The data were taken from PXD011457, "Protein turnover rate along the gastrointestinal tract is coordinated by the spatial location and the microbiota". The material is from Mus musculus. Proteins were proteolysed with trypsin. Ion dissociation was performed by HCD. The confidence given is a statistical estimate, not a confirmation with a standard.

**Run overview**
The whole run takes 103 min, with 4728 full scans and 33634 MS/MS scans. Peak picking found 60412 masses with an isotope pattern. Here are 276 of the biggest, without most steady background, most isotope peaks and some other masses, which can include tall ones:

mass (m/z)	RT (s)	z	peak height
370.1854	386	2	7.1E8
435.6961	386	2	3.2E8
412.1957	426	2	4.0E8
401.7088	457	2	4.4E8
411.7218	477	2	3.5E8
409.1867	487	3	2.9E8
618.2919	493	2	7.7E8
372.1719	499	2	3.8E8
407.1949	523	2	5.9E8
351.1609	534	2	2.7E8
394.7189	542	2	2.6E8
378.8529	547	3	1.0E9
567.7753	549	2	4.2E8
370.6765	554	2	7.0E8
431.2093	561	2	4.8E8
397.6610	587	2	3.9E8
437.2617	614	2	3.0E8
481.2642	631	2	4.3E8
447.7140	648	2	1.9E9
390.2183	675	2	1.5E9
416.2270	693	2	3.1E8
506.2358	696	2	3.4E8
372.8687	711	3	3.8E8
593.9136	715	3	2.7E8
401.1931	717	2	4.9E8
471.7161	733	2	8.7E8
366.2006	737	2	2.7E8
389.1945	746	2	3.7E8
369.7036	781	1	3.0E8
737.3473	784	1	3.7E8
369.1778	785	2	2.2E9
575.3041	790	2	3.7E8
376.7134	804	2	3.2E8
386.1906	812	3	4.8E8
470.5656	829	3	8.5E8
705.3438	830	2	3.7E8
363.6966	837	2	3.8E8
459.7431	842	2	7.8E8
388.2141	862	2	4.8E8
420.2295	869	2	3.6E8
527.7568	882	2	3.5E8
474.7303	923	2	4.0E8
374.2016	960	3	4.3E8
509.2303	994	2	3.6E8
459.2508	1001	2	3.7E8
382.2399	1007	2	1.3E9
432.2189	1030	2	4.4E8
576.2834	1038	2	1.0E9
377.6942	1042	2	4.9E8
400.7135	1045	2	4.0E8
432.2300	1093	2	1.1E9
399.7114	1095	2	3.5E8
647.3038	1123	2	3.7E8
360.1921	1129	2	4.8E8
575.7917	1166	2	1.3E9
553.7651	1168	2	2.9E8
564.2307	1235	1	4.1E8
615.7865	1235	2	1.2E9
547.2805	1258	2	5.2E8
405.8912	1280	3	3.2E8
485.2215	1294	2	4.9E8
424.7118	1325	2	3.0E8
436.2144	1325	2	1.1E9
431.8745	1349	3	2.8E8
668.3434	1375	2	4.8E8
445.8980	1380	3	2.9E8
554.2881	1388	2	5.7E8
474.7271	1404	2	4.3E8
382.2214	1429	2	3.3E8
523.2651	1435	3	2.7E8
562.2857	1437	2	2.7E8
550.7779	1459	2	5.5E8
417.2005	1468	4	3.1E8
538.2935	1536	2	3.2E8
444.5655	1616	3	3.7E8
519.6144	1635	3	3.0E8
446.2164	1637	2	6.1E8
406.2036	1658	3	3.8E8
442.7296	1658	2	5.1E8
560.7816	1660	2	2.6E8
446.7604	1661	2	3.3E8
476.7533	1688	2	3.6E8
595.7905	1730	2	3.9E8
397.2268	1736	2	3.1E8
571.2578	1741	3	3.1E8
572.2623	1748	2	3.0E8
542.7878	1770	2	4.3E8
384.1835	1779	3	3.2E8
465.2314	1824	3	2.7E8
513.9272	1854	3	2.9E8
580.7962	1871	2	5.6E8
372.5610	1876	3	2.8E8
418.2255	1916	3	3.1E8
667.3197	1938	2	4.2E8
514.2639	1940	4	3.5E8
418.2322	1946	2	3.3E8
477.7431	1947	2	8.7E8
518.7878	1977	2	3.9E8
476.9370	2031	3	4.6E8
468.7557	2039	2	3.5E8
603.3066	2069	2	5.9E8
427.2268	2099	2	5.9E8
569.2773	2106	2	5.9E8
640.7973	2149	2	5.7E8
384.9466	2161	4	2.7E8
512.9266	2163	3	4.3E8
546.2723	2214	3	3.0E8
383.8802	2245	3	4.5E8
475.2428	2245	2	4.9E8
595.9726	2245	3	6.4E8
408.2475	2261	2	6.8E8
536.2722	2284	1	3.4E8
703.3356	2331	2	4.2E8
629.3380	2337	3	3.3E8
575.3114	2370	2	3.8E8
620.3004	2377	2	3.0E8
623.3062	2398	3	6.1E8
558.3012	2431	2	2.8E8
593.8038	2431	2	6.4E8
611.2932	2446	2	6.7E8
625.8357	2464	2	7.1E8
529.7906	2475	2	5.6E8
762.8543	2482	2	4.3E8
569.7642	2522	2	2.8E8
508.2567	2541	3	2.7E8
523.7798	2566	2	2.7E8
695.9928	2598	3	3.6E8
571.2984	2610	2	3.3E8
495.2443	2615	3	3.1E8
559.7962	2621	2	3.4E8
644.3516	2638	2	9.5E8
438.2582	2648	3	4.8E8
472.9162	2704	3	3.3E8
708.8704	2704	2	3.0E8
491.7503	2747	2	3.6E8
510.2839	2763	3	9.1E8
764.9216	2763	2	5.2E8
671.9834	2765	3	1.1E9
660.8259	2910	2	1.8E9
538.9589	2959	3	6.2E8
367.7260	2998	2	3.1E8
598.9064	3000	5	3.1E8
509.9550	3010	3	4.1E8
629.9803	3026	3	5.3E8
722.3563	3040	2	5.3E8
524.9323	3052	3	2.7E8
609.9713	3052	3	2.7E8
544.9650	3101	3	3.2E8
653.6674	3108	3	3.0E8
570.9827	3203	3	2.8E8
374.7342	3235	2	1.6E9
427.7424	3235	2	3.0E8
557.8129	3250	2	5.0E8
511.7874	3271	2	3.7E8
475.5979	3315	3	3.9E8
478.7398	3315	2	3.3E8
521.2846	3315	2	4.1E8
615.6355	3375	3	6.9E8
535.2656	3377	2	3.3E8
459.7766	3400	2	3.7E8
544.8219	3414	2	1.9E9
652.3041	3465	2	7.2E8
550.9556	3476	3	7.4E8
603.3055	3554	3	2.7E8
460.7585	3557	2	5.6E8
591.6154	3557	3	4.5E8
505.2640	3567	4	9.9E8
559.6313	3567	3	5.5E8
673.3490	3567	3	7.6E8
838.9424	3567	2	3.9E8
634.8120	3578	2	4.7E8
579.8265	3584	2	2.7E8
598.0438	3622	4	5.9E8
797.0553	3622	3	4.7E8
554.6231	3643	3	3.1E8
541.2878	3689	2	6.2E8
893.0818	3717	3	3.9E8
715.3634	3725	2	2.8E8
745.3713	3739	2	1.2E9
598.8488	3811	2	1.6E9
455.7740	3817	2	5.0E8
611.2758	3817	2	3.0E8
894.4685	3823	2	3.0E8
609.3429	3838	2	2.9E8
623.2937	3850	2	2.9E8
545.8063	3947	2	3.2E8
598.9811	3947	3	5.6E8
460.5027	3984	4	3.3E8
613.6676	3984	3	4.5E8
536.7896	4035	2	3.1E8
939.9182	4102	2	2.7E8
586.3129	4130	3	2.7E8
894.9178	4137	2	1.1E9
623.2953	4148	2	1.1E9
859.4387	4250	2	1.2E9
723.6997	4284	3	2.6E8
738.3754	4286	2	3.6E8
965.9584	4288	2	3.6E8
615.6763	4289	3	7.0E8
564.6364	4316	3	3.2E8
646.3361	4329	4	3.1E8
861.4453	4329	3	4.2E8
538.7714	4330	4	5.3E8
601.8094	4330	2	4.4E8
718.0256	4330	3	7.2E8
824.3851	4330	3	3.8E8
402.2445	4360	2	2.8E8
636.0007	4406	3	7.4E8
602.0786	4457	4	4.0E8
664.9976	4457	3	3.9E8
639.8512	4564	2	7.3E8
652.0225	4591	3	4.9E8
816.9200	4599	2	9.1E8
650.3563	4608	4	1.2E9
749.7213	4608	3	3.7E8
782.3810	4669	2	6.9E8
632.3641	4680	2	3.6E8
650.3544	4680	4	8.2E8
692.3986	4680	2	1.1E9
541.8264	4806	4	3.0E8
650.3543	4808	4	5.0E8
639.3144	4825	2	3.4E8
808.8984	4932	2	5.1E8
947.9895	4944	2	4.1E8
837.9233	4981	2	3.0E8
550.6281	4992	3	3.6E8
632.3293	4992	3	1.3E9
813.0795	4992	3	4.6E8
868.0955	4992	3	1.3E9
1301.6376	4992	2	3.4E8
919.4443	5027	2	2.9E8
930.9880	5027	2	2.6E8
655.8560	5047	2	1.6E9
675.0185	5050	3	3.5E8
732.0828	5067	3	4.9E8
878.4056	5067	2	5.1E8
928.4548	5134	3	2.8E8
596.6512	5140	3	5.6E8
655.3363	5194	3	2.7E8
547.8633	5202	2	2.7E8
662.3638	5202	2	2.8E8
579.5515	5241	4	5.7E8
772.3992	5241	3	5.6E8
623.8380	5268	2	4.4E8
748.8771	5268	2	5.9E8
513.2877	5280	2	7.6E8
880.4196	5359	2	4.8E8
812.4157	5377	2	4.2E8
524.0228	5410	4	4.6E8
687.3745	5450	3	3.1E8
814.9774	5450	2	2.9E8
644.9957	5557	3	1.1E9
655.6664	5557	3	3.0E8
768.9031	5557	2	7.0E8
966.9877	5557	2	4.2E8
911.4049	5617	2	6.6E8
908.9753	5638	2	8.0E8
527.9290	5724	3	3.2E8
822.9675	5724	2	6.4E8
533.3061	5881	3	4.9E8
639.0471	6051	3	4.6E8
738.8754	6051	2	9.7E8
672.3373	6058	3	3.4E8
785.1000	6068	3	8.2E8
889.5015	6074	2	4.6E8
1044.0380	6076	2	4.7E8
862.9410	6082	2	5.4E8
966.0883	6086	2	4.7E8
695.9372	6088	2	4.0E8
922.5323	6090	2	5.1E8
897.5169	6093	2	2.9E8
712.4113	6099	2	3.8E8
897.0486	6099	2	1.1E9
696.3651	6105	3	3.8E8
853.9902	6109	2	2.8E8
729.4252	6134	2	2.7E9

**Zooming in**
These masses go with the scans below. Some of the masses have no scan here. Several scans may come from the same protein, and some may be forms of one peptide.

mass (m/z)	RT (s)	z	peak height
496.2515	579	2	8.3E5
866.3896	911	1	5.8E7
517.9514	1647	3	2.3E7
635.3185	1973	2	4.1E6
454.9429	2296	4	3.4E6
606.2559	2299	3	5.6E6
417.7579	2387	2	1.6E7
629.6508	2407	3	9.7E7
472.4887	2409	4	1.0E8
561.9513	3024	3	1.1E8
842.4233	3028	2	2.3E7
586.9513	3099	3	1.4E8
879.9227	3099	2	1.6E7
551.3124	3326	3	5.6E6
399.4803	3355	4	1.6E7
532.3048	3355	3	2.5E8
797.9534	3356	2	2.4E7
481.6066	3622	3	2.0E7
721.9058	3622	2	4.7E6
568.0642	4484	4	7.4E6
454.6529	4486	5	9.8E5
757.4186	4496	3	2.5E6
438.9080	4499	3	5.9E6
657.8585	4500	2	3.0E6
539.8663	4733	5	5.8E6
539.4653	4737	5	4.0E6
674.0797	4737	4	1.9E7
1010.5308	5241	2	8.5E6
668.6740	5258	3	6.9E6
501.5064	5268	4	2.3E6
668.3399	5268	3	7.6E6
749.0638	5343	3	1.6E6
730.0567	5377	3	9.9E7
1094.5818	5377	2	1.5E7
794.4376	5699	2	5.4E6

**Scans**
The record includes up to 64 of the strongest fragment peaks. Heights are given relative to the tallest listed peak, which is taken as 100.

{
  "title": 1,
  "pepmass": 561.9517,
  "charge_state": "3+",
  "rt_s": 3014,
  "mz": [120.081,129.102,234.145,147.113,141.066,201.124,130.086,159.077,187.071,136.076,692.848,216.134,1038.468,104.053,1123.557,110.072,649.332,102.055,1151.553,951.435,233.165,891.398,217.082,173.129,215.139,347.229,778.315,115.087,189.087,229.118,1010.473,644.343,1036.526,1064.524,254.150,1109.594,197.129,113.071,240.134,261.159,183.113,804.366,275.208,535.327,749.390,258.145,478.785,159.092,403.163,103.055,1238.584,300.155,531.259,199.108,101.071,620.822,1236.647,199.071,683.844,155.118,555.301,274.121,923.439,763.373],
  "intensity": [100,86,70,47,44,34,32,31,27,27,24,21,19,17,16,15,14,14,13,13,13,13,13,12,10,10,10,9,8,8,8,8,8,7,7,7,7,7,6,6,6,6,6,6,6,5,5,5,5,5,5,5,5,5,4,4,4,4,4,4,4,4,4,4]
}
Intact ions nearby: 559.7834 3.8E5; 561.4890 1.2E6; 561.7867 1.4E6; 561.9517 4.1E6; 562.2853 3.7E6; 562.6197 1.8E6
Fragment ions: y1 +K (147.113) | y2 +S (234.145) | y3 +I (347.229) | y10 (1109.594) | y10++ (555.301) | y11++ +M (620.822) | y12++ +G (649.332) | y13++ +S (692.848) | y14++ +L (749.390) | b2 +AD (187.071) | b3 +L (300.155) | y1-H2O (129.102) | y1-NH3 (130.086) | y2-H2O (216.134) | y13-H2O++ (683.844) | a2 (159.077) | int. LS-CO (173.129) | int. LS-H2O (183.113) | int. LS (201.124) | int. DL (229.118) | int. LF-CO (233.165) | int. LSG-H2O (240.134) | int. LSG (258.145) | int. LF (261.159) | M immonium (104.053) | F immonium (120.081)
Rank 1: ADLSGMSGSRDLFISK, 0.99
Source protein: Leukocyte elastase inhibitor A (Serpinb1a, Q9D154) (or a close relative)

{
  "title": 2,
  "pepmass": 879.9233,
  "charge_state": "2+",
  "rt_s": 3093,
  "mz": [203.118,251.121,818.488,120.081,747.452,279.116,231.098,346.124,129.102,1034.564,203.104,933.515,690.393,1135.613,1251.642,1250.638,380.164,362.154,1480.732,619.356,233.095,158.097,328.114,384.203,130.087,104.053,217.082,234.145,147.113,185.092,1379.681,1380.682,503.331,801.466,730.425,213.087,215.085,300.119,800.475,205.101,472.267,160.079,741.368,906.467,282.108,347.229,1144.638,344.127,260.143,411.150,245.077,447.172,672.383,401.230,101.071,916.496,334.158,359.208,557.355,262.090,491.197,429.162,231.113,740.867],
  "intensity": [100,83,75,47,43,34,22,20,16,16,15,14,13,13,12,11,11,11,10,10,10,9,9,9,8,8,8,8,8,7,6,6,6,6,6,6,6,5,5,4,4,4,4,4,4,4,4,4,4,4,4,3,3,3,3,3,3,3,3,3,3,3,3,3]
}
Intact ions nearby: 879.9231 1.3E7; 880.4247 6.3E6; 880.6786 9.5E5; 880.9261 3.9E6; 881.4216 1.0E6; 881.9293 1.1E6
Fragment ions: y1 +K (147.113) | y2 +S (234.145) | y3 +L (347.229) | y4 +R (503.331) | y6 +PF (747.452) | y7 +A (818.488) | y8 +D (933.515) | y9 +T (1034.564) | y10 +T (1135.613) | y11 +D (1250.638) | y12 +E (1379.681) | y13 +T (1480.732) | y13++ (740.867) | b2 +FM (279.116) | b3 +T (380.164) | y1-H2O (129.102) | y1-NH3 (130.087) | y6-NH3 (730.425) | y7-H2O (800.475) | y7-NH3 (801.466) | y8-NH3 (916.496) | b3-H2O (362.154) | b4-H2O (491.197) | a2 (251.121) | int. TT-H2O (185.092) | int. TT (203.104) | int. MT-CO (205.101) | int. TE-H2O (213.087) | int. MT-H2O (215.085) | int. DT (217.082) | int. TE (231.098) | int. MT (233.095) | int. ED (245.077) | int. TED-H2O (328.114) | int. TED (346.124) | int. PFR (401.230) | int. TEDT (447.172) | int. APFR (472.267) | M immonium (104.053) | F immonium (120.081) | y13++ 13C (741.368) | y11 13C (1251.642) | y12 13C (1380.682)
Rank 1: FMTEDTTDAPFRLSK, 0.99
Source protein: Leukocyte elastase inhibitor A (Serpinb1a, Q9D154)

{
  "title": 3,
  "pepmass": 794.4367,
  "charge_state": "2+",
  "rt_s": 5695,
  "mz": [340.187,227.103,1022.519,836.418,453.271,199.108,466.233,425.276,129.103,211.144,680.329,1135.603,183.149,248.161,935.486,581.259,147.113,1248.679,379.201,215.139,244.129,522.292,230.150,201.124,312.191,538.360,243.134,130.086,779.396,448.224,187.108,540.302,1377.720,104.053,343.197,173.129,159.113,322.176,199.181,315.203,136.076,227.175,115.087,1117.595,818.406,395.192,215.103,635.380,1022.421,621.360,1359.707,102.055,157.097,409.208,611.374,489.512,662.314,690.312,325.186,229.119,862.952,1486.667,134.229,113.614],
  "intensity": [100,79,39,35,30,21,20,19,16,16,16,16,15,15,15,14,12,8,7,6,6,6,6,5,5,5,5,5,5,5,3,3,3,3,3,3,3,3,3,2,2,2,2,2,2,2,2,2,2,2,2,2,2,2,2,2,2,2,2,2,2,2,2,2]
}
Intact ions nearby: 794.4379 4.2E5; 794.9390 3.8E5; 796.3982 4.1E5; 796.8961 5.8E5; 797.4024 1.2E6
Fragment ions: y1 +K (147.113) | y2 +T (248.161) | y3 +M (379.201) | y4 +S (466.233) | y5 +D (581.259) | y6 +V (680.329) | y7 +V (779.396) | y8 +G (836.418) | y9 +V (935.486) | y10 +S (1022.519) | y11 +L (1135.603) | y12 +L (1248.679) | y13 +E (1377.720) | b2 +IP (211.144) | b3 +E (340.187) | b4 +L (453.271) | y1-H2O (129.103) | y1-NH3 (130.086) | y2-H2O (230.150) | y4-H2O (448.224) | y6-H2O (662.314) | y8-H2O (818.406) | y11-H2O (1117.595) | y13-H2O (1359.707) | b3-H2O (322.176) | b6-H2O (635.380) | a2 (183.149) | a3 (312.191) | a4 (425.276) | int. VG (157.097) | int. SV-CO (159.113) | int. LS-CO (173.129) | int. SV (187.108) | int. PE-CO (199.108) | int. LL-CO (199.181) | int. LS (201.124) | int. VD (215.103) | int. EL-CO (215.139) | int. PE (227.103) | int. LL (227.175) | int. EL (243.134) | int. SVG (244.129) | int. SVGV (343.197) | int. PELLS (540.302) | E immonium (102.055) | M immonium (104.053)
Rank 1: IPELLSVGVVDSMTK, 0.99
Source protein: Leukocyte elastase inhibitor A (Serpinb1a, Q9D154)

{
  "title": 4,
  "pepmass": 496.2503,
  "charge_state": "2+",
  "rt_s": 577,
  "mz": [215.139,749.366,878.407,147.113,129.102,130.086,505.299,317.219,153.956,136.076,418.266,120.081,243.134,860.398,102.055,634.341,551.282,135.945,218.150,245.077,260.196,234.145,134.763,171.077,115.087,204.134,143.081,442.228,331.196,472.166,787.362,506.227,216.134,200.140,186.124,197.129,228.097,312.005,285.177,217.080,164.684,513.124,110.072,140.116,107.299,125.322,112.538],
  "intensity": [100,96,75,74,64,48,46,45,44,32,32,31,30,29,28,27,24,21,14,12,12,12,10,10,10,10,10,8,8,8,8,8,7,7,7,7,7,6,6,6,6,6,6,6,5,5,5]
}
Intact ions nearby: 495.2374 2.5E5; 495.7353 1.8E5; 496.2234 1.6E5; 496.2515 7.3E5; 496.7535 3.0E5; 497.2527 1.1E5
Fragment ions: y1 +K (147.113) | y2 +L (260.196) | y3 +G (317.219) | y4 +T (418.266) | y5 +S (505.299) | y6 +E (634.341) | y7 +D (749.366) | y8 +E (878.407) | b2 +IE (243.134) | y1-H2O (129.102) | y1-NH3 (130.086) | y8-H2O (860.398) | a2 (215.139) | int. ES (217.080) | int. ED (245.077) | E immonium (102.055)
Rank 1: IEDESTGLK, 0.99
Source protein: Leukocyte elastase inhibitor A (Serpinb1a, Q9D154) (or a close relative)

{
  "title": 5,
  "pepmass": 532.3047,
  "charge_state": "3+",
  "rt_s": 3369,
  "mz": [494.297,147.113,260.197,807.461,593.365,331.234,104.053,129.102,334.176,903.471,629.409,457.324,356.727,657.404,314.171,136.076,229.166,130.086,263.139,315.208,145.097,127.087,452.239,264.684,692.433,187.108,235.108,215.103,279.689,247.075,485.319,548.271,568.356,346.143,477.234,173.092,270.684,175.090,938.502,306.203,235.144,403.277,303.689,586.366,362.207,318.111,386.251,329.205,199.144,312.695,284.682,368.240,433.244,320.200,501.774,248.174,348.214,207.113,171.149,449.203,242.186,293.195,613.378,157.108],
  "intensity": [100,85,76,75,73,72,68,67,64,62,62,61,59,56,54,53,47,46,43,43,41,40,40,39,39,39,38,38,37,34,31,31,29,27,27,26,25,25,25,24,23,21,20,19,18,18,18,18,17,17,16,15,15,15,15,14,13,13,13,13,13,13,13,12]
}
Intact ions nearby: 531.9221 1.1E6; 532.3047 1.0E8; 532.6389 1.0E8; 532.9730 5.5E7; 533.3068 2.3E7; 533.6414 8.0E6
Fragment ions: y1 +K (147.113) | y2 +L (260.197) | y3 +A (331.234) | y4 +Y (494.297) | y5 +V (593.365) | y6 +V (692.433) | y7 +D (807.461) | y8 +M (938.502) | b3 +RKT (386.251) | b4 +V (485.319) | b5 +T (586.366) | b6 +A (657.404) | b6++ (329.205) | b8 +MD (903.471) | b8++ (452.239) | b9++ +V (501.774) | y1-H2O (129.102) | y1-NH3 (130.086) | y2-H2O (242.186) | b3-H2O (368.240) | b5-H2O (568.356) | b5-H2O++ (284.682) | b6-H2O++ (320.200) | a4 (457.324) | a6 (629.409) | int. TA-CO (145.097) | int. VV-CO (171.149) | int. TA (173.092) | int. DV-CO (187.108) | int. VV (199.144) | int. YA-CO (207.113) | int. DV (215.103) | int. YA (235.108) | int. VY-CO (235.144) | int. MD (247.075) | int. VY (263.139) | int. DVV (314.171) | int. AMD (318.111) | int. VYA (334.176) | int. MDV (346.143) | int. VVY (362.207) | int. VVYA (433.244) | int. DVVY (477.234) | M immonium (104.053) | Y immonium (136.076)
Rank 1: RKTVTAMDVVYALK, 0.99
Source protein: Histone H4 (H4c1, P62806)

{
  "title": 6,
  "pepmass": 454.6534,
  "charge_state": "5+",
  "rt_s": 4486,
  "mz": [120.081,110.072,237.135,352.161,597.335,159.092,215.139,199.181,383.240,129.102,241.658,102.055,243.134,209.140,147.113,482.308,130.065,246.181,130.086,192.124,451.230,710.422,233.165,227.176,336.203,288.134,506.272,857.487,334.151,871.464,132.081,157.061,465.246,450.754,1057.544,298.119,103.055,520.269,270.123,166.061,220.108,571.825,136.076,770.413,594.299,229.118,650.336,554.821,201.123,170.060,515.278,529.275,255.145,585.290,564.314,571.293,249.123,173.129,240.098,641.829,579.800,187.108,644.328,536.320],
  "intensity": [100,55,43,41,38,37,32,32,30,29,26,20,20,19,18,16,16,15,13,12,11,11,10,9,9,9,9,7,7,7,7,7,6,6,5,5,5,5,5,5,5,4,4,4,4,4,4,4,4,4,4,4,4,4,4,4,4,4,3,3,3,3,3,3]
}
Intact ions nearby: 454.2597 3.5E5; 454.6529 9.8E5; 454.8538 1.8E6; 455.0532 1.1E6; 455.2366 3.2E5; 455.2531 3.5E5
Fragment ions: y1 +K (147.113) | y2 +V (246.181) | y3 +H (383.240) | y3++ (192.124) | y4 +V (482.308) | y4++ (241.658) | y5 +D (597.335) | y6 +I (710.422) | y7 +F (857.487) | b2 +LL (227.176) | y1-H2O (129.102) | y1-NH3 (130.086) | a2 (199.181) | int. ID-CO (201.123) | int. VH-CO (209.140) | int. LE-CO (215.139) | int. ID (229.118) | int. VH (237.135) | int. LE (243.134) | int. WT-H2O (270.123) | int. WT (288.134) | int. VHV (336.203) | int. DVH (352.161) | int. DVHV (451.230) | int. IDVH (465.246) | E immonium (102.055) | H immonium (110.072) | F immonium (120.081) | W immonium (159.092)
Rank 1: LLEWTKRENLEFIDVHVK, 0.90
Source protein: Leukocyte elastase inhibitor A (Serpinb1a, Q9D154)

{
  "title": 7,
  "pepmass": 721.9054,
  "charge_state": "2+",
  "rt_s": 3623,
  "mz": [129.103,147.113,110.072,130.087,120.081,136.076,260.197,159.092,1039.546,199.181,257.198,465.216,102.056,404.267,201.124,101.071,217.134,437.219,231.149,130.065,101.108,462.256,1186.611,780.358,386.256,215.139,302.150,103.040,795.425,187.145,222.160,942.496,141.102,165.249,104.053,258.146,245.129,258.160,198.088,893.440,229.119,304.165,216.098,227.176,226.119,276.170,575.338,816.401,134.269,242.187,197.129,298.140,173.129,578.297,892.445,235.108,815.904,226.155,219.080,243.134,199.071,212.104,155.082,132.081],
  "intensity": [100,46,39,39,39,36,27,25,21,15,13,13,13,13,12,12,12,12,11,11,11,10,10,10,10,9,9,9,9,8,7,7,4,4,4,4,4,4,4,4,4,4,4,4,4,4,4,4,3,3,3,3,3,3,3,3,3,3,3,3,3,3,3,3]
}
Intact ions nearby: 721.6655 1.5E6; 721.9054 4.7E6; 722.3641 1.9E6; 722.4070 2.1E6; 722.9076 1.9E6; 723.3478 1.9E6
Fragment ions: y1 +K (147.113) | y2 +L (260.197) | y4 +SD (462.256) | y5 +I (575.338) | y7 +GY (795.425) | y8 +F (942.496) | y9 +P (1039.546) | y10 +F (1186.611) | b2 +KK (257.198) | b3 +F (404.267) | y1-H2O (129.103) | y1-NH3 (130.087) | y2-H2O (242.187) | b3-H2O (386.256) | a1 (101.108) | int. IS-CO (173.129) | int. IS (201.124) | int. FP-CO (217.134) | int. DL (229.119) | int. FP (245.129) | int. KF (276.170) | int. PFG (302.150) | int. PFGY (465.216) | int. PFGYI (578.297) | F immonium (120.081) | Y immonium (136.076)
Rank 1: KKFPFGYISDLK, 0.99
Source protein: Leukocyte elastase inhibitor A (Serpinb1a, Q9D154) (or a close relative)

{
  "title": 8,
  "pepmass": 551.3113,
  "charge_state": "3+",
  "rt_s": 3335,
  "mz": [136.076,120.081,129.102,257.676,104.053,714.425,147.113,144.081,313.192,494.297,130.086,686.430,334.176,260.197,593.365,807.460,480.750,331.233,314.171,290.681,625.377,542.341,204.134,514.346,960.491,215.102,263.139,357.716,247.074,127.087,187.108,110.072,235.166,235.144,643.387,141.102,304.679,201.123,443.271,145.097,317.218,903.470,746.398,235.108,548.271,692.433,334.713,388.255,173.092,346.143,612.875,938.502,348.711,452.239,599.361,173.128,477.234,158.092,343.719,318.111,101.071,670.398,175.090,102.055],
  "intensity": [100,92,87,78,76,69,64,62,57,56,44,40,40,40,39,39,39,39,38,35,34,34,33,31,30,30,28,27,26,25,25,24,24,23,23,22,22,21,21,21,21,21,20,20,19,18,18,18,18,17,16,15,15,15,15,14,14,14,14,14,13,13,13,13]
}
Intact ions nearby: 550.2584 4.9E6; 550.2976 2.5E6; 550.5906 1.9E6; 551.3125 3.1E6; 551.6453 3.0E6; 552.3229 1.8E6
Fragment ions: y1 +K (147.113) | y2 +L (260.197) | y3 +A (331.233) | y4 +Y (494.297) | y5 +V (593.365) | y6 +V (692.433) | y7 +D (807.460) | y8 +M (938.502) | b3 +[+57.0215]-RKT (443.271) | b4 +V (542.341) | b5 +T (643.387) | b6 +A (714.425) | b6++ (357.716) | b8 +MD (960.491) | b8++ (480.750) | y1-H2O (129.102) | y1-NH3 (130.086) | b5-H2O (625.377) | b5-H2O++ (313.192) | b6-H2O++ (348.711) | a4 (514.346) | a6 (686.430) | int. TA-CO (145.097) | int. TA (173.092) | int. TV-CO (173.128) | int. DV-CO (187.108) | int. TV (201.123) | int. DV (215.102) | int. YA (235.108) | int. VY-CO (235.144) | int. MD (247.074) | int. VY (263.139) | int. DVV (314.171) | int. AMD (318.111) | int. VYA (334.176) | int. MDV (346.143) | int. DVVY (477.234) | M immonium (104.053) | Y immonium (136.076)
Rank 1: [+57.0215]-RKTVTAMDVVYALK, 0.40 / RK[+57.0215]TVTAMDVVYALK, 0.35
Source protein: Histone H4 (H4c1, P62806), if the peptide is right

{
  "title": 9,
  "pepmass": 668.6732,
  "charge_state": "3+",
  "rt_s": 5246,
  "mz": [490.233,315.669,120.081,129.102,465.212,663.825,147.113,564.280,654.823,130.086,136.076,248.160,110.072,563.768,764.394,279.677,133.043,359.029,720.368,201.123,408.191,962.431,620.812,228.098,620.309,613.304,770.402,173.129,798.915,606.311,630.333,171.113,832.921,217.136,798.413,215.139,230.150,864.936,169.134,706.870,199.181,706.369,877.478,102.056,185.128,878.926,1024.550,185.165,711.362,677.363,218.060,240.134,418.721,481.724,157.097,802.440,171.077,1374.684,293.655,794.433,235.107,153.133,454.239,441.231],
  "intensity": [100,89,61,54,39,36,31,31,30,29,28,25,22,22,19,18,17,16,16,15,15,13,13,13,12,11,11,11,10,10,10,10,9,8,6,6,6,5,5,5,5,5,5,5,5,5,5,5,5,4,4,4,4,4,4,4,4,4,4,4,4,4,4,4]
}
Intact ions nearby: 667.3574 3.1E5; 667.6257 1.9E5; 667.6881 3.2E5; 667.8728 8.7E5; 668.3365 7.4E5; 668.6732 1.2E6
Fragment ions: y1 +K (147.113) | y2 +T (248.160) | y3 +C[+57.0215] (408.191) | y4 +G (465.212) | y5 +V (564.280) | y6 +I (677.363) | y7 +S (764.394) | y8 +L (877.478) | y9 +F (1024.550) | b5 (630.333) | b5++ (315.669) | b8++ +FSD (490.233) | b9++ +F (563.768) | b10++ +L (620.309) | b11++ +S (663.825) | b12++ +I (720.368) | b14++ +VG (798.413) | y1-H2O (129.102) | y1-NH3 (130.086) | y2-H2O (230.150) | b5-NH3 (613.304) | b8-NH3 (962.431) | b8-NH3++ (481.724) | b11-H2O++ (654.823) | b12-H2O++ (711.362) | int. VG (157.097) | int. LS-CO (173.129) | int. LS (201.123) | int. GC[+57.0215] (218.060) | int. FS (235.107) | F immonium (120.081) | C(cam) immonium (133.043) | b10++ 13C (620.812) | b14++ 13C (798.915)
Rank 1: RRTTDFSDFLSIVGC[+57.0215]TK selected as M+1, 0.99
Source protein: Cysteine and histidine-rich domain-containing protein 1 (Chordc1, Q9D1P4)

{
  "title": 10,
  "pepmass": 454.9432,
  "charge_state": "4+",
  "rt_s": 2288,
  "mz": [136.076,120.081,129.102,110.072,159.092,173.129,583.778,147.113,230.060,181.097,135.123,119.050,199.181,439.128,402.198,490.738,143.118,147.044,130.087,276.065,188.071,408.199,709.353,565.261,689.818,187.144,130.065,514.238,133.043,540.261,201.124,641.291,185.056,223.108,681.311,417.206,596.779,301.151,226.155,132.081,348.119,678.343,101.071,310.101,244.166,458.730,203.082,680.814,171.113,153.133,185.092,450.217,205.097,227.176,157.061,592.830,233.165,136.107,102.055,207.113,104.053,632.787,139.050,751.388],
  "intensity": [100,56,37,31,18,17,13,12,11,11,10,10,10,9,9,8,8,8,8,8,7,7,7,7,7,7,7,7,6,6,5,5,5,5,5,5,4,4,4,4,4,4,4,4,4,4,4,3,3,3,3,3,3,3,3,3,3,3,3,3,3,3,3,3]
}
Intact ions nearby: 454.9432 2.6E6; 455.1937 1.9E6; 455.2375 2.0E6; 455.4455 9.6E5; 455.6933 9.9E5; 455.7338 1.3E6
Fragment ions: y1 +W (205.097) | y6++ (458.730) | y7++ +Y (540.261) | y8++ +S (583.778) | y9++ +D (641.291) | y10++ +P (689.818) | b3 +YC[+57.0215]D (439.128) | y6-NH3++ (450.217) | y10-H2O++ (680.814) | y10-NH3++ (681.311) | int. C[+57.0215]D (276.065) | H immonium (110.072) | F immonium (120.081) | C(cam) immonium (133.043) | Y immonium (136.076) | W immonium (159.092)
Rank 1: YC[+57.0215]DPDSYHRRDFW, 0.99
Source protein: Splicing factor U2AF 65 kDa subunit (U2af2, P26369)

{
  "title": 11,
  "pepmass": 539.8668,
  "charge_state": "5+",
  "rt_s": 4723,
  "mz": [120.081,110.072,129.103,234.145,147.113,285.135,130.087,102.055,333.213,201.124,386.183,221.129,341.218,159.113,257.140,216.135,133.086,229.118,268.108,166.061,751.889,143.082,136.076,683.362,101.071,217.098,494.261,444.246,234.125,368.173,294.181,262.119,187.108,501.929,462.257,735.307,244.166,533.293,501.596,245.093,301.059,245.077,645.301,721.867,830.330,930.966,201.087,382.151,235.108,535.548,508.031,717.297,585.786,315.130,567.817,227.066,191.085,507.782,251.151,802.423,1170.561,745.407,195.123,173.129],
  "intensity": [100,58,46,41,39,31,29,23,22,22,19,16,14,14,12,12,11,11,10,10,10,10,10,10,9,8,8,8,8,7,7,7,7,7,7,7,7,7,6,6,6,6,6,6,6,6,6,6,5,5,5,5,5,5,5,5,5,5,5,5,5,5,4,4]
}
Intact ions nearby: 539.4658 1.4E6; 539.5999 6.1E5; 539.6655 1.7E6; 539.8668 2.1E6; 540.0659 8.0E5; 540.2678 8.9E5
Fragment ions: y1 +K (147.113) | y2 +S (234.145) | y3 +V (333.213) | y4 +E (462.257) | y5 +A (533.293) | y12++ (683.362) | y13++ +H (751.889) | y13+++ (501.596) | b3 +TFH (386.183) | b6 +FDS (735.307) | b16+++ (645.301) | y1-H2O (129.103) | y1-NH3 (130.087) | y2-H2O (216.135) | y4-H2O (444.246) | b3-H2O (368.173) | b6-H2O (717.297) | a2 (221.129) | int. SV-CO (159.113) | int. SL-CO (173.129) | int. SV (187.108) | int. AE (201.087) | int. SL (201.124) | int. ED-H2O (227.066) | int. VE (229.118) | int. ED (245.077) | int. IH (251.151) | int. FH-CO (257.140) | int. FH (285.135) | int. NAE (315.130) | Q immonium (101.071) | E immonium (102.055) | H immonium (110.072) | F immonium (120.081) | y13+++ 13C (501.929)
Rank 1: TFHFDSVEDIHSRFQSLNAEVSK selected as M+2, 0.90
Source protein: Leukocyte elastase inhibitor A (Serpinb1a, Q9D154)

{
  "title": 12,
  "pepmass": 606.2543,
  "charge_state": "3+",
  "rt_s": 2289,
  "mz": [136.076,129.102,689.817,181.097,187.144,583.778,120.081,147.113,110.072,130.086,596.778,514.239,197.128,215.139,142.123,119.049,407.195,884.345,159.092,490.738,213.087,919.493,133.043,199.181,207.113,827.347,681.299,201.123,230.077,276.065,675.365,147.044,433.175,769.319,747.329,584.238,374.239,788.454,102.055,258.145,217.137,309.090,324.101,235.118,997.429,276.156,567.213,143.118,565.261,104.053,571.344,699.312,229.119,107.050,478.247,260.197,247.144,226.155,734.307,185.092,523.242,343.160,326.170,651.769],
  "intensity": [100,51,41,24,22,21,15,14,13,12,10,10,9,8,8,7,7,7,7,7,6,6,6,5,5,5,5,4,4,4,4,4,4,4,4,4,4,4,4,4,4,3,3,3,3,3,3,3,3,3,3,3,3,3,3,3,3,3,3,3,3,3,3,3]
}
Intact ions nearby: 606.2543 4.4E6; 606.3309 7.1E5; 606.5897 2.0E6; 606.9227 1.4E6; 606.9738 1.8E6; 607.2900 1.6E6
Fragment ions: y8++ (583.778) | y10++ +PD (689.817) | y11++ +D (747.329) | y12++ +C[+57.0215] (827.347) | b2 +YC[+57.0215] (324.101) | y10-NH3++ (681.299) | H immonium (110.072) | F immonium (120.081) | C(cam) immonium (133.043) | Y immonium (136.076) | W immonium (159.092)
Rank 1: YC[+57.0215]DPDSYHRRDFW, 0.90
Source protein: Splicing factor U2AF 65 kDa subunit (U2af2, P26369)

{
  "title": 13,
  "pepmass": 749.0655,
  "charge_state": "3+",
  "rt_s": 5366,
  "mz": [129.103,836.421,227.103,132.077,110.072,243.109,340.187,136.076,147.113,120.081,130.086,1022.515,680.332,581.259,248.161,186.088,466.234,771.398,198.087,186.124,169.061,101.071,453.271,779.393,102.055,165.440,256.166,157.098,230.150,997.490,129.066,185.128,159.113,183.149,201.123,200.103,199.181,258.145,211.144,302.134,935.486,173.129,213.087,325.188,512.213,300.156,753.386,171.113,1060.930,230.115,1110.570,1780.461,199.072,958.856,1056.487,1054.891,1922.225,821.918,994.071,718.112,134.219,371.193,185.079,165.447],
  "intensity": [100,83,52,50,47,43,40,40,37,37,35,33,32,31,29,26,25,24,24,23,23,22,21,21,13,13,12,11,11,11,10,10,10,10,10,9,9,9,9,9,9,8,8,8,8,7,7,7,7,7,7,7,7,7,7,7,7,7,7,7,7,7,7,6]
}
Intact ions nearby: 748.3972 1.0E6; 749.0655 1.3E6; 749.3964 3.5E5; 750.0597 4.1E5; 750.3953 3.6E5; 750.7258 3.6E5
Compared with scan 3, the neutral mass is about 657.32 Da heavier. The peaks in common include that scan's y2, y4, y5, y6, y7, y8, y9 and y10. Moved by the same mass: scan 3's b3 to 997.490 (b9 here), b4 to 1110.570 (b10 here).
Fragment ions: y1 +K (147.113) | y2 +T (248.161) | y4 +SM (466.234) | y5 +D (581.259) | y6 +V (680.332) | y7 +V (779.393) | y8 +G (836.421) | y9 +V (935.486) | y10 +S (1022.515) | b2 +[+57.0215]-GQ (243.109) | b7 (771.398) | b9 +PE (997.490) | b10 +L (1110.570) | y1-H2O (129.103) | y1-NH3 (130.086) | y2-H2O (230.150) | b5-H2O (512.213) | b7-H2O (753.386) | int. VGV (256.166) | int. VDS (302.134) | int. IPE (340.187) | int. GVVD (371.193) | int. IPEL (453.271) | Q immonium (101.071) | E immonium (102.055)
Rank 1: [+57.0215]-GQTEGKIPELLSVGVVDSMTK, 0.55 / GQTEGK[+57.0215]IPELLSVGVVDSMTK, 0.10
Source protein: Leukocyte elastase inhibitor A (Serpinb1a, Q9D154), if the peptide is right

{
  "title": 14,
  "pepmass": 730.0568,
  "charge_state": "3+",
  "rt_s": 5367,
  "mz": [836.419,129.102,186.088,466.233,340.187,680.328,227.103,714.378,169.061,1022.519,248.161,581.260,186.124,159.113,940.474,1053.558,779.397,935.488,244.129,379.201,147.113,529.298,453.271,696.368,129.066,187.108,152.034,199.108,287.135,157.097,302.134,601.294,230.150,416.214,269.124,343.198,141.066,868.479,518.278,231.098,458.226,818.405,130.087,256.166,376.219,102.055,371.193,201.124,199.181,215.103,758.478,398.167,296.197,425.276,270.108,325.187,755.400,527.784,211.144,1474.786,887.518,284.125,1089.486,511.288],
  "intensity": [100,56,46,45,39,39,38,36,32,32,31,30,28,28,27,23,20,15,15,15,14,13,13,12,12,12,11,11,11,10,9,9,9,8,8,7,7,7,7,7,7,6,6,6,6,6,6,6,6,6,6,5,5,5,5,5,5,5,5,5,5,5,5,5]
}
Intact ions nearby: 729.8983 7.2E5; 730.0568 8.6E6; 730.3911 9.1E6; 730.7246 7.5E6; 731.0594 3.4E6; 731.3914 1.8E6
Relative to scan 3, the neutral mass is about 600.29 Da heavier. Shared peaks include scan 3's y3, y4, y5, y6, y7, y8, y9 and y10. Moved by the same mass: scan 3's b3 to 940.474 (b9 here), b4 to 1053.558 (b10 here).
Fragment ions: y1 +K (147.113) | y2 +T (248.161) | y3 +M (379.201) | y4 +S (466.233) | y5 +D (581.260) | y6 +V (680.328) | y7 +V (779.397) | y8 +G (836.419) | y9 +V (935.488) | y10 +S (1022.519) | y14 (1474.786) | b2 +GQ (186.088) | b3 +T (287.135) | b6 +EGK (601.294) | b7 +I (714.378) | b9 +PE (940.474) | b10 +L (1053.558) | y1-H2O (129.102) | y1-NH3 (130.087) | y2-H2O (230.150) | y8-H2O (818.405) | b2-NH3 (169.061) | b3-H2O (269.124) | b3-NH3 (270.108) | b4-H2O (398.167) | b7-H2O (696.368) | b10-H2O++ (518.278) | int. VG (157.097) | int. SV-CO (159.113) | int. GK (186.124) | int. SV (187.108) | int. PE-CO (199.108) | int. LS (201.124) | int. IP (211.144) | int. VD (215.103) | int. PE (227.103) | int. TE (231.098) | int. SVG (244.129) | int. VGV (256.166) | int. VDS-H2O (284.125) | int. VDS (302.134) | int. IPE (340.187) | int. SVGV (343.198) | int. GVVD (371.193) | int. TEGK (416.214) | int. IPEL (453.271) | E immonium (102.055)
Rank 1: GQTEGKIPELLSVGVVDSMTK, 0.99
Source protein: Leukocyte elastase inhibitor A (Serpinb1a, Q9D154)

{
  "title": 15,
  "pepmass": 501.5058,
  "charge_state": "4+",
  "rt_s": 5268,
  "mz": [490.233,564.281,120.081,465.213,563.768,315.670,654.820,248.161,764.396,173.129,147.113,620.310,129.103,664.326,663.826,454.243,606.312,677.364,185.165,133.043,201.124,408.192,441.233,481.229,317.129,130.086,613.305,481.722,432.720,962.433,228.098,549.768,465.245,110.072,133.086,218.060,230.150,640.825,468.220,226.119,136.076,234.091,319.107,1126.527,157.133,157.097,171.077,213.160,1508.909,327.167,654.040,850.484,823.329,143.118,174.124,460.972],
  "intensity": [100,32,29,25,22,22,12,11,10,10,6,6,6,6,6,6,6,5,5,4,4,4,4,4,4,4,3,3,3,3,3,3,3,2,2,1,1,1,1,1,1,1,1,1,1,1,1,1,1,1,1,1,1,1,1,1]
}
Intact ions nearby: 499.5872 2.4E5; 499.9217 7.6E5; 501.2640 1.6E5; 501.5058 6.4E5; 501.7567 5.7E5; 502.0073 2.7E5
Fragment ions: y1 +K (147.113) | y2 +T (248.161) | y3 +C[+57.0215] (408.192) | y4 +G (465.213) | y5 +V (564.281) | y6 +I (677.364) | y7 +S (764.396) | b5++ (315.670) | b7++ +FS (432.720) | b8++ +D (490.233) | b9 +F (1126.527) | b9++ (563.768) | b10++ +L (620.310) | b11++ +S (663.826) | y1-H2O (129.103) | y1-NH3 (130.086) | y2-H2O (230.150) | b5-NH3 (613.305) | b8-NH3 (962.433) | b8-H2O++ (481.229) | b8-NH3++ (481.722) | b11-H2O++ (654.820) | int. VG (157.097) | int. LS-CO (173.129) | int. IV-CO (185.165) | int. LS (201.124) | int. IV (213.160) | int. GC[+57.0215] (218.060) | int. VGC[+57.0215] (317.129) | int. GC[+57.0215]T (319.107) | F immonium (120.081) | C(cam) immonium (133.043) | b11++ 13C (664.326)
Rank 1: RRTTDFSDFLSIVGC[+57.0215]TK, 0.99
Source protein: Cysteine and histidine-rich domain-containing protein 1 (Chordc1, Q9D1P4)

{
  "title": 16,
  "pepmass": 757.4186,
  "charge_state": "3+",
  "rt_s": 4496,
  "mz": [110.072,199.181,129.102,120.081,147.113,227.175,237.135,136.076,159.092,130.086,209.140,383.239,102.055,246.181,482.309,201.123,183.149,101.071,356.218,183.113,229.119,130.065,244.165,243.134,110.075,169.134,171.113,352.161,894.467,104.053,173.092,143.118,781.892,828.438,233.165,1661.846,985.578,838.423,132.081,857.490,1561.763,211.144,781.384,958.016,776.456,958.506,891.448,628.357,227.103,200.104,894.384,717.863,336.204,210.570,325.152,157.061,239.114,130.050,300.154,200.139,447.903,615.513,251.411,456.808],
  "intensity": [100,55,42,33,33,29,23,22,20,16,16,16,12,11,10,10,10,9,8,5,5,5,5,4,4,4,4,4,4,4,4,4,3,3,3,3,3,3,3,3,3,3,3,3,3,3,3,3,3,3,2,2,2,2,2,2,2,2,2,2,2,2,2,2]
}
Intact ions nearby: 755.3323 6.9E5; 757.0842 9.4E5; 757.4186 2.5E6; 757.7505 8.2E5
Fragment ions: y1 +K (147.113) | y2 +V (246.181) | y3 +H (383.239) | y4 +V (482.309) | y7 +FID (857.490) | b2 +LL (227.175) | b3 +E (356.218) | b14++ (894.467) | y1-H2O (129.102) | y1-NH3 (130.086) | b13-NH3++ (828.438) | a2 (199.181) | int. ID-CO (201.123) | int. VH-CO (209.140) | int. ID (229.119) | int. VH (237.135) | int. LE (243.134) | int. VHV (336.204) | int. DVH (352.161) | E immonium (102.055) | H immonium (110.072) | F immonium (120.081) | W immonium (159.092)
Rank 1: LLEWTKRENLEFIDVHVK selected as M+1, 0.90
Source protein: Leukocyte elastase inhibitor A (Serpinb1a, Q9D154)

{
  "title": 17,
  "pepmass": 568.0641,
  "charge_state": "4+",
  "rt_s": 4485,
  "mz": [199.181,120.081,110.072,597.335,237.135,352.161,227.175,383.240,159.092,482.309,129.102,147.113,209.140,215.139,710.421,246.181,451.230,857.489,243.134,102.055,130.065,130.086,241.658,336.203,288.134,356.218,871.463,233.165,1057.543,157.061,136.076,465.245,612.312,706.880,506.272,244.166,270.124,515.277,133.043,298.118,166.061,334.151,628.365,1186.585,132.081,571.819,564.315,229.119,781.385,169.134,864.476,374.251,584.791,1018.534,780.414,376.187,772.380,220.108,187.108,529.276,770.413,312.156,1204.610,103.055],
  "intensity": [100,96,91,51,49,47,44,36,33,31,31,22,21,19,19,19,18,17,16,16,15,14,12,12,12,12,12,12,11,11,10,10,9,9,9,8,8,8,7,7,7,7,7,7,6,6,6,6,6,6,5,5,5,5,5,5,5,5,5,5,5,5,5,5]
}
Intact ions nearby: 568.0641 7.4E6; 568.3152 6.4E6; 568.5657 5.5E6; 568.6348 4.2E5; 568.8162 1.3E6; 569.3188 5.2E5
The same neutral mass as scan 6, in a different charge state and at about the same time. Recurring here: scan 6's y1, y2, y3, y4, y4++, y5, y6 and y7.
Fragment ions: y1 +K (147.113) | y2 +V (246.181) | y3 +H (383.240) | y4 +V (482.309) | y4++ (241.658) | y5 +D (597.335) | y6 +I (710.421) | y7 +F (857.489) | y14++ (864.476) | b2 +LL (227.175) | b3 +E (356.218) | b11++ (706.880) | b12++ +F (780.414) | y1-H2O (129.102) | y1-NH3 (130.086) | a2 (199.181) | int. VH-CO (209.140) | int. LE-CO (215.139) | int. ID (229.119) | int. VH (237.135) | int. LE (243.134) | int. WT-H2O (270.124) | int. WT (288.134) | int. VHV (336.203) | int. DVH (352.161) | int. FID (376.187) | int. DVHV (451.230) | int. IDVH (465.245) | E immonium (102.055) | H immonium (110.072) | F immonium (120.081) | W immonium (159.092)
Rank 1: LLEWTKRENLEFIDVHVK, 0.99
Source protein: Leukocyte elastase inhibitor A (Serpinb1a, Q9D154)

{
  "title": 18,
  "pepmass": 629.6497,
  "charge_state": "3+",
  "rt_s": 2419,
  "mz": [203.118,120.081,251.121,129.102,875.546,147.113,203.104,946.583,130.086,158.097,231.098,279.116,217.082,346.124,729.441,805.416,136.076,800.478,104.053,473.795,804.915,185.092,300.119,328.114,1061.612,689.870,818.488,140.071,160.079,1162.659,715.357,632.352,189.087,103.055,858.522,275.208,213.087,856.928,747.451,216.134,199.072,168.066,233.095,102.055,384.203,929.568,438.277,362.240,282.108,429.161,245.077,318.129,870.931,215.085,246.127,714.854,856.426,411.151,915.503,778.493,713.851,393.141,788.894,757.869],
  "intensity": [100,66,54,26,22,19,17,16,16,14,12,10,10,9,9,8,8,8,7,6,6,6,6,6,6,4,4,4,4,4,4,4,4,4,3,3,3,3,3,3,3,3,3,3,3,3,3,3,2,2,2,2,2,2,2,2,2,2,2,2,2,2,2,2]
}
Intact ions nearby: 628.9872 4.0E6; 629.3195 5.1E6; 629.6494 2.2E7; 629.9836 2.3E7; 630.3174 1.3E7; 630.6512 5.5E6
Compared with scan 2, the neutral mass is about 128.10 Da heavier. Recurring here: that scan's b2 and y1. Shifted by that mass: that scan's y2 to 362.240 (y3 here), y6 to 875.546 (y7 here), y7 to 946.583 (y8 here), y8 to 1061.612 (y9 here), y9 to 1162.659 (y10 here).
Fragment ions: y1 +K (147.113) | y2 +K (275.208) | y3 +S (362.240) | y6 +FRL (778.493) | y7 +P (875.546) | y7++ (438.277) | y8 +A (946.583) | y8++ (473.795) | y9 +D (1061.612) | y10 +T (1162.659) | y11++ +T (632.352) | y12++ +D (689.870) | y14++ +TE (804.915) | b2 +FM (279.116) | y1-H2O (129.102) | y1-NH3 (130.086) | y7-NH3 (858.522) | a2 (251.121) | int. TT-H2O (185.092) | int. DT-CO (189.087) | int. DT-H2O (199.072) | int. TT (203.104) | int. TE-H2O (213.087) | int. MT-H2O (215.085) | int. SK (216.134) | int. DT (217.082) | int. TE (231.098) | int. MT (233.095) | int. ED (245.077) | int. DTT-H2O (300.119) | int. DTT (318.129) | int. TED-H2O (328.114) | int. TED (346.124) | int. PFRLSK (729.441) | E immonium (102.055) | M immonium (104.053) | F immonium (120.081) | y14++ 13C (805.416)
Rank 1: FMTEDTTDAPFRLSKK, 0.99
Source protein: Leukocyte elastase inhibitor A (Serpinb1a, Q9D154)

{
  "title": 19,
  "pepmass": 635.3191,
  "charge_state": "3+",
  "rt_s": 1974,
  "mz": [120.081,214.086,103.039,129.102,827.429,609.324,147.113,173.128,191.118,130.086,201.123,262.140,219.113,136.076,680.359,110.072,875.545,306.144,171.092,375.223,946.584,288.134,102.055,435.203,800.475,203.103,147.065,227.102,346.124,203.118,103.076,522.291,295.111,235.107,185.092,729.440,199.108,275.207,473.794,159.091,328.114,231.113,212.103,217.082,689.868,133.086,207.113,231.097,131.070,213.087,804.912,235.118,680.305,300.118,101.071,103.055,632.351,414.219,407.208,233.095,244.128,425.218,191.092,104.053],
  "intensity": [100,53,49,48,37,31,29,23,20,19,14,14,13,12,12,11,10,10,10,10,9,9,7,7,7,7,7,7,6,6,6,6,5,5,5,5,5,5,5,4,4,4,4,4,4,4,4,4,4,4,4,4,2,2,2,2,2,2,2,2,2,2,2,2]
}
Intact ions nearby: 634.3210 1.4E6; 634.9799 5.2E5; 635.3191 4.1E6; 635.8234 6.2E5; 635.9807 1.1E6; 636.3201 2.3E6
Fragment ions: y1 +K (147.113) | y2 +K (275.207) | y7 (875.545) | y8 +A (946.584) | y8++ (473.794) | y11++ +TTD (632.351) | y12++ +D (689.868) | y14++ +TE (804.912) | b2 +FM[+15.9949] (295.111) | y1-H2O (129.102) | y1-NH3 (130.086) | b2-CH4SO (231.113) | int. TED-H2O (328.114) | int. TED (346.124) | int. PFRLSK (729.440) | E immonium (102.055) | M immonium (104.053) | F immonium (120.081)
Rank 1: FM[+15.9949]TEDTTDAPFRLSKK selected as M+1, 0.70
Source protein: Leukocyte elastase inhibitor A (Serpinb1a, Q9D154), if the peptide is right

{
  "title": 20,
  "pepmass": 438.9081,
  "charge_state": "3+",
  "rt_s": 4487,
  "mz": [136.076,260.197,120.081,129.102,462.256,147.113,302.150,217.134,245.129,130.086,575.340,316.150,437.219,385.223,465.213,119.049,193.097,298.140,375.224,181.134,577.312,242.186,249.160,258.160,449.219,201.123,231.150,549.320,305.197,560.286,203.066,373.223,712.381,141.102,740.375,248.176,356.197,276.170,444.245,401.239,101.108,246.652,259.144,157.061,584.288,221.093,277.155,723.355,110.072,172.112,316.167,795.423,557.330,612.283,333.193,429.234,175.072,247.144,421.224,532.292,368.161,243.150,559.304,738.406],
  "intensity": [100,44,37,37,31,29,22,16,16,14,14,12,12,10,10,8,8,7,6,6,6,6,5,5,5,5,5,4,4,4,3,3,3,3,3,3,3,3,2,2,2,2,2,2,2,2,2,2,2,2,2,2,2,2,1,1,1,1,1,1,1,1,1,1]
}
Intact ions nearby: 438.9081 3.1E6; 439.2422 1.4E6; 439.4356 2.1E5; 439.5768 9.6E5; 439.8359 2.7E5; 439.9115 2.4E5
Relative to scan 7, the neutral mass is about 128.09 Da lighter. The peaks in common include scan 7's y1, y2, y4, y5 and y7. Moved by the same mass: scan 7's b3 to 276.170 (b2 here).
Fragment ions: y1 +K (147.113) | y2 +L (260.197) | y3 +D (375.224) | y4 +S (462.256) | y5 +I (575.340) | y6 +Y (738.406) | y7 +G (795.423) | b2 +KF (276.170) | b3 +P (373.223) | b5 +FG (577.312) | b6 +Y (740.375) | y1-H2O (129.102) | y1-NH3 (130.086) | y2-H2O (242.186) | y4-H2O (444.245) | y5-H2O (557.330) | b2-H2O (258.160) | b2-NH3 (259.144) | b3-NH3 (356.197) | b5-H2O (559.304) | b5-NH3 (560.286) | b6-NH3 (723.355) | a1 (101.108) | a2 (248.176) | a5 (549.320) | a6 (712.381) | int. SD-CO (175.072) | int. GY-CO (193.097) | int. IS (201.123) | int. SD (203.066) | int. FP-CO (217.134) | int. GY (221.093) | int. FP (245.129) | int. YI-CO (249.160) | int. YI (277.155) | int. ISD-H2O (298.140) | int. PFG (302.150) | int. ISD (316.150) | int. FGY (368.161) | int. ISDL (429.234) | int. FPFG (449.219) | int. PFGY (465.213) | F immonium (120.081) | Y immonium (136.076)
Rank 1: KFPFGYISDLK, 0.99
Source protein: Leukocyte elastase inhibitor A (Serpinb1a, Q9D154) (or a close relative)

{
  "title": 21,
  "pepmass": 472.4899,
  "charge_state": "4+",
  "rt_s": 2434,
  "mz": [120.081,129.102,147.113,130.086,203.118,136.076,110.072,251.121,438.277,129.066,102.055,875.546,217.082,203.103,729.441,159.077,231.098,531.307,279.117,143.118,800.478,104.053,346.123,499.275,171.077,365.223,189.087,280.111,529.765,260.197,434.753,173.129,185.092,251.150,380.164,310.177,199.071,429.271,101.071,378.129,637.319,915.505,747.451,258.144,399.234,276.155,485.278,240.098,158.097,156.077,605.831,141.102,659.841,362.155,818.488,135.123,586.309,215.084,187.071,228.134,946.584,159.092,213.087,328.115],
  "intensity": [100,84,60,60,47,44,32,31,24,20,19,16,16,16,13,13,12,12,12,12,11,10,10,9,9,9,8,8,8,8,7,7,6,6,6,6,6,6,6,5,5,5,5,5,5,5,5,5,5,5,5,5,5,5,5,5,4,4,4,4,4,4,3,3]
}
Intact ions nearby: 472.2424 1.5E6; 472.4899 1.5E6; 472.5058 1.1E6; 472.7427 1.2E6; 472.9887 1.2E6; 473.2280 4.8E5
The same neutral mass as scan 18, at another charge and at about the same time. Recurring here: that scan's b2, y1, y7, y7++ and y8.
Fragment ions: y1 +K (147.113) | y7 (875.546) | y7++ (438.277) | y8 +A (946.584) | y9++ +D (531.307) | b2 +FM (279.117) | b3 +T (380.164) | y1-H2O (129.102) | y1-NH3 (130.086) | y7-H2O++ (429.271) | b3-H2O (362.155) | a2 (251.121) | int. TED-H2O (328.115) | int. TED (346.123) | int. PFRLSK (729.441) | E immonium (102.055) | M immonium (104.053) | F immonium (120.081)
Rank 1: FMTEDTTDAPFRLSKK, 0.90
Source protein: Leukocyte elastase inhibitor A (Serpinb1a, Q9D154)

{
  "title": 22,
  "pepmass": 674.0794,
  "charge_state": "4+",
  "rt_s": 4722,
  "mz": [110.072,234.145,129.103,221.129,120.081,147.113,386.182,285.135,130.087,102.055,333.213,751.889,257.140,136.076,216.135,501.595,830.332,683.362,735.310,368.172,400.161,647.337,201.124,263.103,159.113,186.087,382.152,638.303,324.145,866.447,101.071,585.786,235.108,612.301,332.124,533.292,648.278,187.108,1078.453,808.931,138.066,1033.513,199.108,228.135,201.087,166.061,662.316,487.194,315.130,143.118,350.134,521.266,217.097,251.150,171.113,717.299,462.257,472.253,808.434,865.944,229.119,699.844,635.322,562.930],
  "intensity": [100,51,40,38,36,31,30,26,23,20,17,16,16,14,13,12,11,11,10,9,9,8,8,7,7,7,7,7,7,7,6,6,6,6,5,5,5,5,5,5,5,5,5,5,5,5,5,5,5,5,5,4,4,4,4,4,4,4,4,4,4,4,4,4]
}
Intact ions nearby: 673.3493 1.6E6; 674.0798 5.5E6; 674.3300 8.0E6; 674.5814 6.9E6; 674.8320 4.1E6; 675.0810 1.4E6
Fragment ions: y1 +K (147.113) | y2 +S (234.145) | y3 +V (333.213) | y4 +E (462.257) | y5 +A (533.292) | y6 +N (647.337) | y12++ (683.362) | y13++ +H (751.889) | y13+++ (501.595) | y14++ +I (808.434) | y15++ +D (865.944) | b3 +TFH (386.182) | b5 +FD (648.278) | b6 +S (735.310) | b9 +VED (1078.453) | y1-H2O (129.103) | y1-NH3 (130.087) | y2-H2O (216.135) | b3-H2O (368.172) | b6-H2O (717.299) | a2 (221.129) | int. SV-CO (159.113) | int. NA (186.087) | int. SV (187.108) | int. AE (201.087) | int. SL (201.124) | int. LN (228.135) | int. VE (229.119) | int. FD-CO (235.108) | int. IH (251.150) | int. FH-CO (257.140) | int. FD (263.103) | int. FH (285.135) | int. NAE (315.130) | int. FDS-H2O (332.124) | int. FDS (350.134) | int. HFD (400.161) | int. HFDS (487.194) | Q immonium (101.071) | E immonium (102.055) | H immonium (110.072) | F immonium (120.081) | y14++ 13C (808.931) | y15++ 13C (866.447)
Rank 1: TFHFDSVEDIHSRFQSLNAEVSK, 0.99
Source protein: Leukocyte elastase inhibitor A (Serpinb1a, Q9D154)

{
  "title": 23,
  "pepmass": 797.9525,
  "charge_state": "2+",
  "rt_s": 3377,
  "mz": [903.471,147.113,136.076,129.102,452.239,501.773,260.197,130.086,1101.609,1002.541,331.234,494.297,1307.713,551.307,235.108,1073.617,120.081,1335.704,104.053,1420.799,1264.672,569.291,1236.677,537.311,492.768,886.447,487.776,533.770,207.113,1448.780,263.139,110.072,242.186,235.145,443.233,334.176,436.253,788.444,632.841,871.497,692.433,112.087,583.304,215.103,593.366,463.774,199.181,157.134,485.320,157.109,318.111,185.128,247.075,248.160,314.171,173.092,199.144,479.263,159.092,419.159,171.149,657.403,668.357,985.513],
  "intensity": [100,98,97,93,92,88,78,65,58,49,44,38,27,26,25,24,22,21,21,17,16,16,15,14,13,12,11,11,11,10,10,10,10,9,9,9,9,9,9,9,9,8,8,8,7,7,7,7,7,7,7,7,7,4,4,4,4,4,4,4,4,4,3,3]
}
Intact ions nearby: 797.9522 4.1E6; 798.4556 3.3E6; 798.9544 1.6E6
The same neutral mass as scan 5, in a different charge state and at about the same time. Shared peaks include scan 5's b8++, b9++, y1, y2, y3, y4, y5 and y6.
Fragment ions: y1 +K (147.113) | y2 +L (260.197) | y3 +A (331.234) | y4 +Y (494.297) | y5 +V (593.366) | y6 +V (692.433) | b4 (485.320) | b6 +TA (657.403) | b7 +M (788.444) | b8 +D (903.471) | b8++ (452.239) | b9 +V (1002.541) | b9++ (501.773) | b10 +V (1101.609) | b10++ (551.307) | b11 +Y (1264.672) | b11++ (632.841) | b12 +A (1335.704) | b12++ (668.357) | b13 +L (1448.780) | y1-H2O (129.102) | y1-NH3 (130.086) | y2-H2O (242.186) | y13-H2O (1420.799) | b8-NH3 (886.447) | b8-H2O++ (443.233) | b9-NH3 (985.513) | b9-H2O++ (492.768) | a10 (1073.617) | a11 (1236.677) | a12 (1307.713) | int. AL-CO (157.134) | int. VV-CO (171.149) | int. TA (173.092) | int. AL (185.128) | int. VV (199.144) | int. YA-CO (207.113) | int. DV (215.103) | int. YA (235.108) | int. VY-CO (235.145) | int. MD (247.075) | int. VY (263.139) | int. DVV (314.171) | int. AMD (318.111) | int. VYA (334.176) | int. TAMD (419.159) | M immonium (104.053) | R-NH3 immonium (112.087) | Y immonium (136.076)
Rank 1: RKTVTAMDVVYALK, 0.99
Source protein: Histone H4 (H4c1, P62806)

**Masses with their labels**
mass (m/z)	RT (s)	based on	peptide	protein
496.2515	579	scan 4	IEDESTGLK	Serpinb1a (or a close relative)
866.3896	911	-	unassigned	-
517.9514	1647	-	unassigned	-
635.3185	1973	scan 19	FM[+15.9949]TEDTTDAPFRLSKK selected as M+1 (uncertain)	Serpinb1a, if the peptide is right
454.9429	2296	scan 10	YC[+57.0215]DPDSYHRRDFW	U2af2
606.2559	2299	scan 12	YC[+57.0215]DPDSYHRRDFW	U2af2
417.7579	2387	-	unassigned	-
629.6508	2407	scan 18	FMTEDTTDAPFRLSKK	Serpinb1a
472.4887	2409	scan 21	FMTEDTTDAPFRLSKK	Serpinb1a
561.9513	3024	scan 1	ADLSGMSGSRDLFISK	Serpinb1a (or a close relative)
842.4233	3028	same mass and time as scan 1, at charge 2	ADLSGMSGSRDLFISK	Serpinb1a (or a close relative)
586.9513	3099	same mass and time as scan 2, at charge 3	FMTEDTTDAPFRLSK	Serpinb1a
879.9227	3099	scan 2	FMTEDTTDAPFRLSK	Serpinb1a
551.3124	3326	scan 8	[+57.0215]-RKTVTAMDVVYALK (only a guess)	H4c1, if the peptide is right
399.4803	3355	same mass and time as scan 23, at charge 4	RKTVTAMDVVYALK	H4c1
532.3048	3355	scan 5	RKTVTAMDVVYALK	H4c1
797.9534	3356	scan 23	RKTVTAMDVVYALK	H4c1
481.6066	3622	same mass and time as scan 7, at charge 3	KKFPFGYISDLK	Serpinb1a (or a close relative)
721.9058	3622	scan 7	KKFPFGYISDLK	Serpinb1a (or a close relative)
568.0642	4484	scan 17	LLEWTKRENLEFIDVHVK	Serpinb1a
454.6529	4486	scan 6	LLEWTKRENLEFIDVHVK	Serpinb1a
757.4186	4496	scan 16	LLEWTKRENLEFIDVHVK selected as M+1	Serpinb1a
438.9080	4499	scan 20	KFPFGYISDLK	Serpinb1a (or a close relative)
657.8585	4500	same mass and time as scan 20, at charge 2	KFPFGYISDLK	Serpinb1a (or a close relative)
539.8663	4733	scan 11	TFHFDSVEDIHSRFQSLNAEVSK selected as M+2	Serpinb1a
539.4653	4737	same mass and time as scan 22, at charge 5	TFHFDSVEDIHSRFQSLNAEVSK	Serpinb1a
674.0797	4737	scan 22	TFHFDSVEDIHSRFQSLNAEVSK	Serpinb1a
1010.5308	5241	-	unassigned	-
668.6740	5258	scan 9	RRTTDFSDFLSIVGC[+57.0215]TK selected as M+1	Chordc1
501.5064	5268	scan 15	RRTTDFSDFLSIVGC[+57.0215]TK	Chordc1
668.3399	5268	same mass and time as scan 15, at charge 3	RRTTDFSDFLSIVGC[+57.0215]TK	Chordc1
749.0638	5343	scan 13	[+57.0215]-GQTEGKIPELLSVGVVDSMTK (uncertain)	Serpinb1a, if the peptide is right
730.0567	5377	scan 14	GQTEGKIPELLSVGVVDSMTK	Serpinb1a
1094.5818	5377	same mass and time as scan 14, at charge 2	GQTEGKIPELLSVGVVDSMTK	Serpinb1a
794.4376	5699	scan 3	IPELLSVGVVDSMTK	Serpinb1a

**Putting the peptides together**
- Scans 1, 2, 3, 4, 6, 7, 11, 14, 16, 17, 18, 20, 21 and 22: 10 peptides of Leukocyte elastase inhibitor A (Serpinb1a, Q9D154). These scans cover residues 57-79, 138-158, 175-190, 202-213, 236-244, 255-272 and 302-317 of its 379 residues. 4 of the peptides could also come from a close relative. Scans 13 and 19 may belong here too.